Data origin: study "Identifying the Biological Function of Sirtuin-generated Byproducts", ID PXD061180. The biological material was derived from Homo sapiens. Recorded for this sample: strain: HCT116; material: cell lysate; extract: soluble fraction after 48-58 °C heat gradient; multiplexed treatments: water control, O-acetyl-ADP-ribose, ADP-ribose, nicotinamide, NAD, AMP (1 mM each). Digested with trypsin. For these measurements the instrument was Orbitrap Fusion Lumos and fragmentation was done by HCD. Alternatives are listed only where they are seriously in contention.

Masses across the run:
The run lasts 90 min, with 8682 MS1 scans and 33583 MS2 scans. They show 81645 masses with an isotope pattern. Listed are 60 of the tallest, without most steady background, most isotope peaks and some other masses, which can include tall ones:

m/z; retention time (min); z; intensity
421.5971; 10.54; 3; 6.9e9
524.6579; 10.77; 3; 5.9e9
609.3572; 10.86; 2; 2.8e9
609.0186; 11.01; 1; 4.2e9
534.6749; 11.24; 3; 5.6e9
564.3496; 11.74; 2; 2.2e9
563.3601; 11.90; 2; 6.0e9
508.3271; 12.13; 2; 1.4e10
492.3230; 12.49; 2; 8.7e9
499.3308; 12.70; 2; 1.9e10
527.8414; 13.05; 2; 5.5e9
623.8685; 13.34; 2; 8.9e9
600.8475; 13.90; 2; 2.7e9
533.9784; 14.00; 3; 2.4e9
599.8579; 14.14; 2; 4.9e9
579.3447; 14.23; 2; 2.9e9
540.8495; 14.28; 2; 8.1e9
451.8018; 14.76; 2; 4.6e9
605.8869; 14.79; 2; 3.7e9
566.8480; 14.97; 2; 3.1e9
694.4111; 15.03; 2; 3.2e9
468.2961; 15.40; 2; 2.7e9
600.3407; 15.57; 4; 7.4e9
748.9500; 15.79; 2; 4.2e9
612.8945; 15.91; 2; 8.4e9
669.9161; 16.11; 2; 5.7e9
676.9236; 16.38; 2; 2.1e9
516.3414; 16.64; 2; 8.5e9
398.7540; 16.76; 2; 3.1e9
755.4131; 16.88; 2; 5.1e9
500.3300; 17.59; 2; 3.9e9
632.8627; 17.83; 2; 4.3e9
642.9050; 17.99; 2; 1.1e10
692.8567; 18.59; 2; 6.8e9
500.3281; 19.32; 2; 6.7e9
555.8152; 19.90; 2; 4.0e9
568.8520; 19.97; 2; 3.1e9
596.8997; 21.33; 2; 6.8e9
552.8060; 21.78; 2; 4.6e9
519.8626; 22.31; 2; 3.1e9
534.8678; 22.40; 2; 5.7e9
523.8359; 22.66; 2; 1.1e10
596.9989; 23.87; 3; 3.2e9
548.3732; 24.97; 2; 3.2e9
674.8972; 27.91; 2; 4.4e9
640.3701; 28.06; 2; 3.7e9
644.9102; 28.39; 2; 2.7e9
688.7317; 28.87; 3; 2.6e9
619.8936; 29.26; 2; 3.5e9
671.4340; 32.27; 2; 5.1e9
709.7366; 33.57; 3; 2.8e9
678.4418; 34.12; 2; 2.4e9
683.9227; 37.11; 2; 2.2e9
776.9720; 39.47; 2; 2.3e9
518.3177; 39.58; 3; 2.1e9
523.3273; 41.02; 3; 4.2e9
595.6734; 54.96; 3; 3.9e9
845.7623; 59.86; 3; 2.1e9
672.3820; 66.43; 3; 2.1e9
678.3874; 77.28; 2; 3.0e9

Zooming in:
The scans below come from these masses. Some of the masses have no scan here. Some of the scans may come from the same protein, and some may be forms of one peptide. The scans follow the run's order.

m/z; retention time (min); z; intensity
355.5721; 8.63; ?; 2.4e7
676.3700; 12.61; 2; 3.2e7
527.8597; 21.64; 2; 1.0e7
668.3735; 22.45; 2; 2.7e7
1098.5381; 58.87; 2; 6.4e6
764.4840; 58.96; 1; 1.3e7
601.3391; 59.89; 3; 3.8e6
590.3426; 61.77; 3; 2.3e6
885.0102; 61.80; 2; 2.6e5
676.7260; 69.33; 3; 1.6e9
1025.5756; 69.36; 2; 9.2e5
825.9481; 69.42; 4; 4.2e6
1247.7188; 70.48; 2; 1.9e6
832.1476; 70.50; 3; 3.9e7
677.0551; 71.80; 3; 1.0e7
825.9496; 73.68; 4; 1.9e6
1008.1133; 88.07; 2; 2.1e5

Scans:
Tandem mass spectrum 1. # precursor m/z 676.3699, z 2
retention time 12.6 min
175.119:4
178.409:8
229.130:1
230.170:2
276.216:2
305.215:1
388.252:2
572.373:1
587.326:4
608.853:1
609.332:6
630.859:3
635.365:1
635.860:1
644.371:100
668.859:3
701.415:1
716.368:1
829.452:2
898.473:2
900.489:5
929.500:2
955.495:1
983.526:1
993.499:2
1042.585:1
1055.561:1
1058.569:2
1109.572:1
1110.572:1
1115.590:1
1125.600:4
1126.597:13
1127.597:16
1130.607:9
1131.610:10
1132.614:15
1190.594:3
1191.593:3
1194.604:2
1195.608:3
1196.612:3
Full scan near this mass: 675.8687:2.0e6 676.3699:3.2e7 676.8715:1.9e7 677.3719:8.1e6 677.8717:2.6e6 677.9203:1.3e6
Likeliest peptide: [+304.2071]-M[+15.9949]ALENGGLAR (0.90)
Fragment assignments:
mz,ion
175.12,y1+
229.13,y2-NH3+
305.22,cleaved tag
572.37,b3-CH4SO+
587.33,y6+
644.37,p-CH4SO++
701.42,b4-CH4SO+
716.37,y7+
829.45,y8+
900.49,y9+
929.50,b7-CH4SO+
993.50,b7+
1042.59,b8-CH4SO+

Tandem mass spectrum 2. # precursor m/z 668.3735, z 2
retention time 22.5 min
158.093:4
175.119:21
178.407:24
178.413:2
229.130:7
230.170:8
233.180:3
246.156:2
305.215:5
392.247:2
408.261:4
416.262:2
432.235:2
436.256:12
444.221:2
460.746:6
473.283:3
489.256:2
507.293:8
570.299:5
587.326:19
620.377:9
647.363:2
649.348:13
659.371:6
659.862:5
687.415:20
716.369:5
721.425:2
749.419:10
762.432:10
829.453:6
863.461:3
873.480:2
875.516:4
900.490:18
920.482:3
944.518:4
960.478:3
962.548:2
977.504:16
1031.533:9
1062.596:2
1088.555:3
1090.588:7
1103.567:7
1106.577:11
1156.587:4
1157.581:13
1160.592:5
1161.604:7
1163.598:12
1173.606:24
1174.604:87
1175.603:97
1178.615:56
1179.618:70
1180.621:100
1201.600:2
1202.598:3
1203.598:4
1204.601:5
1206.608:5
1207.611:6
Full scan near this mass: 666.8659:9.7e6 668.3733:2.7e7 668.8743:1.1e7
Against scan 1, this peptide measures about 15.99 Da lighter. Shared peaks include scan 1's y1+, y6+, y7+, y8+ and y9+. Moved by the same mass: scan 1's b7+ to 977.50.
Likeliest peptide: [+304.2071]-MALENGGLAR (0.99)
Fragment assignments:
mz,ion
158.09,y1-NH3+
175.12,y1+
229.13,y2-NH3+
246.16,y2+
305.22,cleaved tag
408.26,a1+
416.26,y4+
436.26,b1+
473.28,y5+
507.29,b2+
570.30,y6-NH3+
587.33,y6+
620.38,b3+
659.37,p-H2O++
659.86,p-NH3++
716.37,y7+
721.43,a4+
749.42,b4+
829.45,y8+
863.46,b5+
900.49,y9+
920.48,b6+
960.48,b7-NH3+
977.50,b7+
1062.60,a8+
1090.59,b8+
Probably mixed in: [+304.2071]-SAADLISQAR [z=2] - b4+ 649.35, y6+ 687.42, b5+ 762.43, y8+ 873.48, b6+ 875.52, y9+ 944.52, b7+ 962.55

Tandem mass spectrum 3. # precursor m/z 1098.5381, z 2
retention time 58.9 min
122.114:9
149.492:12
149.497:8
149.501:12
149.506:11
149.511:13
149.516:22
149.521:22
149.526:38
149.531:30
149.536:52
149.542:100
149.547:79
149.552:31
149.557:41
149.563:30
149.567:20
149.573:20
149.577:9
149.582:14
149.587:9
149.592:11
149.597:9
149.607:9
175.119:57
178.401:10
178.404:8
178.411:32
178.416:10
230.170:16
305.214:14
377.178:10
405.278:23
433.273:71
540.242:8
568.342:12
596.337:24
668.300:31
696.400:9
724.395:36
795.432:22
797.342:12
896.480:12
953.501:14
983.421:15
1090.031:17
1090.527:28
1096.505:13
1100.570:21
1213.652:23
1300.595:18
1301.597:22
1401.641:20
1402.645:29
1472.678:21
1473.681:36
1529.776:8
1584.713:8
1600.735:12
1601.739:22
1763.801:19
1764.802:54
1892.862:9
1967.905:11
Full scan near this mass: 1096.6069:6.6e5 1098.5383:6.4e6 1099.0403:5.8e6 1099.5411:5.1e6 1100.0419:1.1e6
Likeliest peptide: [+304.2071]-QYQATGFLWEQYSDR (0.99)
Fragment assignments:
mz,ion
175.12,y1+
305.21,cleaved tag
377.18,y3+
405.28,a1+
433.27,b1+
540.24,y4+
568.34,a2+
596.34,b2+
668.30,y5+
696.40,a3+
724.40,b3+
795.43,b4+
797.34,y6+
896.48,b5+
953.50,b6+
983.42,y7+
1090.03,p-NH3++
1090.53,p-NH3++ iso1
1096.51,y8+
1100.57,b7+
1213.65,b8+
1300.60,y10+
1301.60,y10+ iso1
1401.64,y11+
1402.65,y11+ iso1
1472.68,y12+
1473.68,y12+ iso1
1600.74,y13+
1601.74,y13+ iso1
1763.80,y14+

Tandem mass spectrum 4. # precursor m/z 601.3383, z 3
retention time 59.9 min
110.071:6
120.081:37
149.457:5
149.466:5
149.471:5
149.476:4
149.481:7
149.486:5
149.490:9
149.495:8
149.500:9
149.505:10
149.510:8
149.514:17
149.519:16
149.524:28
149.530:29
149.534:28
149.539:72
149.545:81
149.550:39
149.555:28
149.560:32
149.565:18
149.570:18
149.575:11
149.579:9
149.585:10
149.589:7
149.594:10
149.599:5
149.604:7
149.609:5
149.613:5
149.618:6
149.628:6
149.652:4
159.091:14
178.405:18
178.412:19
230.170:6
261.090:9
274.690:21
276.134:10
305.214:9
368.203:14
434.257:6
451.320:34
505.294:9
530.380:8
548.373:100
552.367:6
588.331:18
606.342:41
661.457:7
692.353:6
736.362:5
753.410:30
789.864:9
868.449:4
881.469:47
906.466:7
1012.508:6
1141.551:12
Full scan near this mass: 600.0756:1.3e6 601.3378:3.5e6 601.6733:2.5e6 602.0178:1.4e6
Likeliest peptide: [+304.2071]-EATFQMELPK[+304.2071] (0.99)
Fragment assignments:
mz,ion
120.08,imm F
274.69,y2++
305.21,cleaved tag
434.26,b1+
451.32,y1+
505.29,b2+
548.37,y2+
588.33,b3-H2O+
606.34,b3+
661.46,y3+
753.41,b4+
881.47,b5+
1012.51,b6+
1141.55,b7+

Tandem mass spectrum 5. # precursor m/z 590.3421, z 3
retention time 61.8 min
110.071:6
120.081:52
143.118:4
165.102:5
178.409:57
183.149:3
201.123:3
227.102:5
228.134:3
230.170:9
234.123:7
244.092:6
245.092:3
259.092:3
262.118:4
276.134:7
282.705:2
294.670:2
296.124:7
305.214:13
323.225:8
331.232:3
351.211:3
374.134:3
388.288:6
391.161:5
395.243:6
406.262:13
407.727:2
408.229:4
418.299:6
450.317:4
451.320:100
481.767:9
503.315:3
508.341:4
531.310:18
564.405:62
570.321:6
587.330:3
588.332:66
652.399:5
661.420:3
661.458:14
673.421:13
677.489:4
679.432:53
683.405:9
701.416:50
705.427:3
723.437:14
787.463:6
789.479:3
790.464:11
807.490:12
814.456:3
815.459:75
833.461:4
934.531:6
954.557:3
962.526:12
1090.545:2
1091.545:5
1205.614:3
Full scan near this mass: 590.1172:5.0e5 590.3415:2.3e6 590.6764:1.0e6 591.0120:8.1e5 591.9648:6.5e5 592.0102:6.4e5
Likeliest peptide: [+304.2071]-PEGLNFQDLK[+304.2071] (0.99)
Fragment assignments:
mz,ion
120.08,imm F
228.13,LN internal
234.12,NF-CO internal
244.09,QD internal
262.12,NF internal
276.13,FQ internal
282.71,y2++
305.21,cleaved tag
391.16,FQD internal
395.24,y4-H2O++
451.32,y1+
503.32,a2+
531.31,b2+
564.41,y2+
570.32,b3-H2O+
588.33,b3+
661.42,y3-H2O+
673.42,a4+
679.43,y3+
683.41,b4-H2O+
701.42,b4+
787.46,a5+
789.48,y4-H2O+
790.46,y4-NH3+
807.49,y4+
815.46,b5+
934.53,a6+
954.56,y5+
962.53,b6+
1205.61,b8+

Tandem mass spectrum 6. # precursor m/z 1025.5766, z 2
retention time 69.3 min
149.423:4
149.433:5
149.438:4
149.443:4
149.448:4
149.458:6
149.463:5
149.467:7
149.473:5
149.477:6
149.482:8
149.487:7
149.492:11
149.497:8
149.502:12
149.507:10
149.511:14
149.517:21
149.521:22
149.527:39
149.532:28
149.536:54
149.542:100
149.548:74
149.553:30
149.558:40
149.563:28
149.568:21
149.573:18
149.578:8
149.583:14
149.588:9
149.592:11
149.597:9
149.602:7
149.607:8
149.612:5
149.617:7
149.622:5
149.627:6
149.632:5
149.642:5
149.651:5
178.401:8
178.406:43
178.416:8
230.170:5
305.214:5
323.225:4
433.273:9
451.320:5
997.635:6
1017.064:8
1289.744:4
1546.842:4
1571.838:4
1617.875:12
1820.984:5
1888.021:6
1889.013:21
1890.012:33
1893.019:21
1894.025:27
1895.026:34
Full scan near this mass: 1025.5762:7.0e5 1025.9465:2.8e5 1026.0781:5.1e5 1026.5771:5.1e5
Likeliest peptide: unknown

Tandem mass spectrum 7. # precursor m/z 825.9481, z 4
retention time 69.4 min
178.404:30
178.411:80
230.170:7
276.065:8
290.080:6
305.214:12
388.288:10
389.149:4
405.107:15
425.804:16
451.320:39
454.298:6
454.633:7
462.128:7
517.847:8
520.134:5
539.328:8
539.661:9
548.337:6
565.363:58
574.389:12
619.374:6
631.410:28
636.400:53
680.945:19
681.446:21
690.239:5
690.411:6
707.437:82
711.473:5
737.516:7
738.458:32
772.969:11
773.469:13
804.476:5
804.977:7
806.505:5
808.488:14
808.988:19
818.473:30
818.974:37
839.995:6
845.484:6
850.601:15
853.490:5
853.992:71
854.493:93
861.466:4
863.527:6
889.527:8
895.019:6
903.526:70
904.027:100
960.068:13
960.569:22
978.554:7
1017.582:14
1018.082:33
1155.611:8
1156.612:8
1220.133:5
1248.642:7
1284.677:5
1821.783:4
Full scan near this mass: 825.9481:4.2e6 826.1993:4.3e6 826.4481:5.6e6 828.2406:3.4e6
Likeliest peptide: [+304.2071]-K[+304.2071]IPSLNVDC[+57.0215]AVLDC[+57.0215]EDGVAANK[+304.2071] (0.99)
Fragment assignments:
mz,ion
276.07,DC[+57.0215] internal
290.08,C[+57.0215]E internal
305.21,cleaved tag
389.15,LDC[+57.0215] internal
405.11,DC[+57.0215]E internal
425.80,b2++
451.32,y1+
462.13,C[+57.0215]EDG internal
517.85,b4++
520.13,DC[+57.0215]ED internal
548.34,y2-NH3+
565.36,y2+
574.39,b5++
619.37,y3-NH3+
631.41,b6++
636.40,y3+
680.95,b7++
681.45,b7++ iso1
690.41,y4-NH3+
707.44,y4+
737.52,b1+
738.46,b8++
806.51,y5+
818.47,b9++
818.97,b9++ iso1
845.48,b10-NH3++
850.60,b2+
853.99,b10++
854.49,b10++ iso1
863.53,y6+
895.02,b11-NH3++
903.53,b11++
904.03,b11++ iso1
960.07,b12++
960.57,b12++ iso1
978.55,y7+
1017.58,b13++

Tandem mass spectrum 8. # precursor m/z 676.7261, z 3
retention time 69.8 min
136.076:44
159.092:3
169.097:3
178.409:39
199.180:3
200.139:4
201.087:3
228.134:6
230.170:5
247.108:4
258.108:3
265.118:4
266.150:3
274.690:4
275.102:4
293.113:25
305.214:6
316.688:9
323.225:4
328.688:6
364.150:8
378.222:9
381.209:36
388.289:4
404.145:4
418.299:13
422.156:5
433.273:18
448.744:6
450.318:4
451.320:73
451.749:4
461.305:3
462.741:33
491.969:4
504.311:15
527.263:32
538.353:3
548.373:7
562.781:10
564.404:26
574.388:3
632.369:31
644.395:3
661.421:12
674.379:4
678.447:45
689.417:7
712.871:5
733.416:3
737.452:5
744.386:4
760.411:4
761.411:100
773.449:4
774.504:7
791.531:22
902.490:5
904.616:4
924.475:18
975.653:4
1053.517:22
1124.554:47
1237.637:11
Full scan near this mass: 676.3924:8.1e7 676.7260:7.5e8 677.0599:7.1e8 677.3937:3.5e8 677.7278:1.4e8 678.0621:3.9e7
Likeliest peptide: [+304.2071]-QAQEYEALLNIK[+304.2071] (0.99)
Fragment assignments:
mz,ion
136.08,imm Y
200.14,LN-CO internal
201.09,EA internal
228.13,LN internal
258.11,QE internal
265.12,EY-CO internal
275.10,EY-H2O internal
293.11,EY internal
305.21,cleaved tag
364.15,YEA internal
404.15,EYE-H2O internal
422.16,EYE internal
433.27,b1+
451.32,y1+
504.31,b2+
564.40,y2+
632.37,b3+
661.42,y3-NH3+
678.45,y3+
733.42,a4+
744.39,b4-NH3+
761.41,b4+
774.50,y4-NH3+
791.53,y4+
904.62,y5+
924.48,b5+
975.65,y6+
1053.52,b6+
1124.55,b7+
1237.64,b8+

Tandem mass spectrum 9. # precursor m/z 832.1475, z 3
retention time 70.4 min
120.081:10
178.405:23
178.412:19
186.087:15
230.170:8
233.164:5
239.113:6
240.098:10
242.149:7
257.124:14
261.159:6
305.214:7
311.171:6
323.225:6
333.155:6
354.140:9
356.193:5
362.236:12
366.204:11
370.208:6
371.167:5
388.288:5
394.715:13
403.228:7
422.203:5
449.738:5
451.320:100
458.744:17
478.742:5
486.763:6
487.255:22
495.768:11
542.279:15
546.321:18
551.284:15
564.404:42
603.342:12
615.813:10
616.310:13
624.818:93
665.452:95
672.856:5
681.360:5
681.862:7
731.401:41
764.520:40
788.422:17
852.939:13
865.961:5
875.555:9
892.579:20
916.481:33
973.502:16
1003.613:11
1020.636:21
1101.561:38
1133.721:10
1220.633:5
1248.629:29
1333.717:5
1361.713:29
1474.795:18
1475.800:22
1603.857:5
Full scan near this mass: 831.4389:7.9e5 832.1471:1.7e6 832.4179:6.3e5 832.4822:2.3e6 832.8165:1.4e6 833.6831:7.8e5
Likeliest peptide: [+304.2071]-GPSGQGQGQFLIQQVTLK[+304.2071] (0.99)
Fragment assignments:
mz,ion
120.08,imm F
186.09,GQ internal
233.16,FL-CO internal
242.15,IQ internal
257.12,QQ internal
261.16,FL internal
305.21,cleaved tag
333.16,GQF internal
356.19,QQV internal
362.24,b1+
370.21,IQQ internal
371.17,GQGQ internal
451.32,y1+
546.32,b3+
564.40,y2+
603.34,b4+
665.45,y3+
731.40,b5+
764.52,y4+
788.42,b6+
875.56,y5-NH3+
892.58,y5+
916.48,b7+
973.50,b8+
1003.61,y6-NH3+
1020.64,y6+
1101.56,b9+
1133.72,y7+
1220.63,a10+
1248.63,b10+
1333.72,a11+
1361.71,b11+
1474.80,b12+
1475.80,b12+ iso1

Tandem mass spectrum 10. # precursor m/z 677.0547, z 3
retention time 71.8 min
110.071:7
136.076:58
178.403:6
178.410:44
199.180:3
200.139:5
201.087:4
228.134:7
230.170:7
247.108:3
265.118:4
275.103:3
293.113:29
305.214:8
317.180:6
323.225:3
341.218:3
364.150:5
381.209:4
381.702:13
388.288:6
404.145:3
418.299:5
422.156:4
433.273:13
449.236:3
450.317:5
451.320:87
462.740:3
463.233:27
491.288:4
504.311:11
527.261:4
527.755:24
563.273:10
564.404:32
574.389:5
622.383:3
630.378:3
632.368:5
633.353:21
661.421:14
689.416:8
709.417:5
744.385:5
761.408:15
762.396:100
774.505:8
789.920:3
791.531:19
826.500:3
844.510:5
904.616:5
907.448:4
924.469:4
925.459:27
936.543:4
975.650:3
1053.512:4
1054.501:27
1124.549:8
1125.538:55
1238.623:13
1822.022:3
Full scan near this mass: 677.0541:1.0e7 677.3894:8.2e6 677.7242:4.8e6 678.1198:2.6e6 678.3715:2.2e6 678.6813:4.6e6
Relative to scan 8, the neutral mass is about 0.99 Da heavier. Recurring here: scan 8's b1+, b2+, y1+, y2+, y4+, y5+ and y6+. Shifted by that mass: scan 8's b3+ to 633.35, b4+ to 762.40, b5+ to 925.46, b6+ to 1054.50, b7+ to 1125.54.
Likeliest peptide: [+304.2071]-QAQ[+0.9840]EYEALLNIK[+304.2071] (0.99)
Fragment assignments:
mz,ion
136.08,imm Y
200.14,LN-CO internal
201.09,AQ[+0.9840] internal
228.13,LN internal
265.12,EY-CO internal
275.10,EY-H2O internal
293.11,EY internal
305.21,cleaved tag
341.22,LLN internal
364.15,YEA internal
404.15,Q[+0.9840]EY-H2O internal
422.16,Q[+0.9840]EY internal
433.27,b1+
451.32,y1+
504.31,b2+
564.40,y2+
633.35,b3+
661.42,y3-NH3+
744.39,b4-H2O+
762.40,b4+
774.51,y4-NH3+
791.53,y4+
904.62,y5+
907.45,b5-H2O+
925.46,b5+
975.65,y6+
1054.50,b6+
1125.54,b7+
1238.62,b8+

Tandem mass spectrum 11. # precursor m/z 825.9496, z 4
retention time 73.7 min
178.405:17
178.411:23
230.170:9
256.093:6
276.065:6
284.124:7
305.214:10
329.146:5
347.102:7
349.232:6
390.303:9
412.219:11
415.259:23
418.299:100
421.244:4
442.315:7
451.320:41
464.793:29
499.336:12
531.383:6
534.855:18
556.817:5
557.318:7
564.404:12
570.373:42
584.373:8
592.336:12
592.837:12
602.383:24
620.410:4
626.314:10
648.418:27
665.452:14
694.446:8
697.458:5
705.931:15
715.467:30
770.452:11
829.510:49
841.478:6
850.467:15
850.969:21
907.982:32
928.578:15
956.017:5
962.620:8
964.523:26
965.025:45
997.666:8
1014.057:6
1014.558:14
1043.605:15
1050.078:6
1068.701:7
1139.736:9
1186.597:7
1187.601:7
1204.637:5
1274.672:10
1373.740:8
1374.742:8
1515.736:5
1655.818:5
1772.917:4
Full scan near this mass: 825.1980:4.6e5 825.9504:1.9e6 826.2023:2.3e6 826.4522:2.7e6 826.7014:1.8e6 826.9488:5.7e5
Likeliest peptide: [+304.2071]-IPSLNVDC[+57.0215]AVLDC[+57.0215]EDGVAANK[+304.2071]K[+304.2071] (0.99)
Fragment assignments:
mz,ion
276.07,DC[+57.0215] internal
305.21,cleaved tag
329.15,NVD internal
347.10,DC[+57.0215]A internal
390.30,a1+
412.22,PSLN internal
418.30,b1+
442.32,y2++
451.32,y1+
499.34,y3++
534.86,y4++
570.37,y5++
584.37,b3-H2O+
602.38,b3+
626.31,PSLNVD internal
648.42,y7++
697.46,b4-H2O+
705.93,y8++
715.47,b4+
770.45,y9++
829.51,b5+
850.47,y10++
850.97,y10++ iso1
907.98,y11++
928.58,b6+
956.02,y12-NH3++
964.52,y12++
965.03,y12++ iso1
997.67,y3+
1014.06,y13++
1014.56,y13++ iso1
1043.61,b7+
1068.70,y4+
1139.74,y5+
1274.67,b9+
1373.74,b10+
1374.74,b10+ iso1

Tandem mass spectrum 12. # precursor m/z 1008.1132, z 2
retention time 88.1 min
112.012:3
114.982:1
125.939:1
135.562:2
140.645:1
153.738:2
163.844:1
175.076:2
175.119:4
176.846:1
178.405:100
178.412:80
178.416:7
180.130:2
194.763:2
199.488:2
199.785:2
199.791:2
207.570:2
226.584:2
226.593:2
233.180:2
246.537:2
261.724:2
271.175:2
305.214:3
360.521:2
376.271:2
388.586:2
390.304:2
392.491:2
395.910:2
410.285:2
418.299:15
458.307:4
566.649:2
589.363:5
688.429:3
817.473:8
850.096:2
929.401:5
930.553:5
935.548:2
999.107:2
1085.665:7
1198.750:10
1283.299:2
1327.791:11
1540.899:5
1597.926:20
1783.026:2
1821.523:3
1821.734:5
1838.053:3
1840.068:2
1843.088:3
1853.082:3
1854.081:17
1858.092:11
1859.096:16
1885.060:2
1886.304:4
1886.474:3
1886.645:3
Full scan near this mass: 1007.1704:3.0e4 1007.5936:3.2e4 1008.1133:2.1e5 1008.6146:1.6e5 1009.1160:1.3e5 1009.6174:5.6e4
Likeliest peptide: [+304.2071]-IGNVEISQVTIVGIIR (0.99)
Fragment assignments:
mz,ion
175.12,y1+
271.18,y2-NH3+
305.21,cleaved tag
390.30,a1+
418.30,b1+
458.31,y4+
589.36,b3+
688.43,b4+
817.47,b5+
930.55,b6+
999.11,p-H2O++
1085.67,y10+
1198.75,y11+
1327.79,y12+
1540.90,y14+
1597.93,y15+

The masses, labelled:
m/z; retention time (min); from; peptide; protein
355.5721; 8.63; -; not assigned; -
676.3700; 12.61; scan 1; [+304.2071]-M[+15.9949]ALENGGLAR; ITIH4 of Bos taurus, a contaminant
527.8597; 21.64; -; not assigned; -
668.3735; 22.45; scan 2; [+304.2071]-MALENGGLAR; ITIH4 of Bos taurus, a contaminant
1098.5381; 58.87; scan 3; [+304.2071]-QYQATGFLWEQYSDR; MOGS
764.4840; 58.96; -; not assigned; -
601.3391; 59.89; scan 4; [+304.2071]-EATFQMELPK[+304.2071]; ITIH4 of Bos taurus, a contaminant
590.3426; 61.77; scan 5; [+304.2071]-PEGLNFQDLK[+304.2071]; RPA2
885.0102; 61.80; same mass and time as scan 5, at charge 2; [+304.2071]-PEGLNFQDLK[+304.2071]; RPA2
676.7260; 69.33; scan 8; [+304.2071]-QAQEYEALLNIK[+304.2071]; KRT18 (or a close relative)
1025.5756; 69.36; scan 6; not assigned; -
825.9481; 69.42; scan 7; [+304.2071]-K[+304.2071]IPSLNVDC[+57.0215]AVLDC[+57.0215]EDGVAANK[+304.2071]; CLYBL
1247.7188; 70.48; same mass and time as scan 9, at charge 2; [+304.2071]-GPSGQGQGQFLIQQVTLK[+304.2071]; MOGS
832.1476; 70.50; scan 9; [+304.2071]-GPSGQGQGQFLIQQVTLK[+304.2071]; MOGS
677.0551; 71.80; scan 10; [+304.2071]-QAQ[+0.9840]EYEALLNIK[+304.2071]; KRT18 (or a close relative)
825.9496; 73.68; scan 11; [+304.2071]-IPSLNVDC[+57.0215]AVLDC[+57.0215]EDGVAANK[+304.2071]K[+304.2071]; CLYBL
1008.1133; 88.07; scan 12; [+304.2071]-IGNVEISQVTIVGIIR; RPA2

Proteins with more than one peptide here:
- Scans 1, 2 and 4: 2 peptides of Inter-alpha-trypsin inhibitor heavy chain H4 (ITIH4, Q3T052, Bos taurus), a common contaminant. These scans cover residues 67-76 and 430-439 of its 916 residues.
- Scans 3 and 9: 2 peptides of Mannosyl-oligosaccharide glucosidase (MOGS, Q13724). These scans cover residues 310-327 and 798-812 of its 837 residues.
- Scans 5 and 12: 2 peptides of Replication protein A 32 kDa subunit (RPA2, P15927). These scans cover residues 66-81 and 222-231 of its 270 residues.
- Scans 7 and 11: 2 peptides of Citramalyl-CoA lyase, mitochondrial (CLYBL, Q8N0X4). These scans cover residues 61-83 of its 340 residues.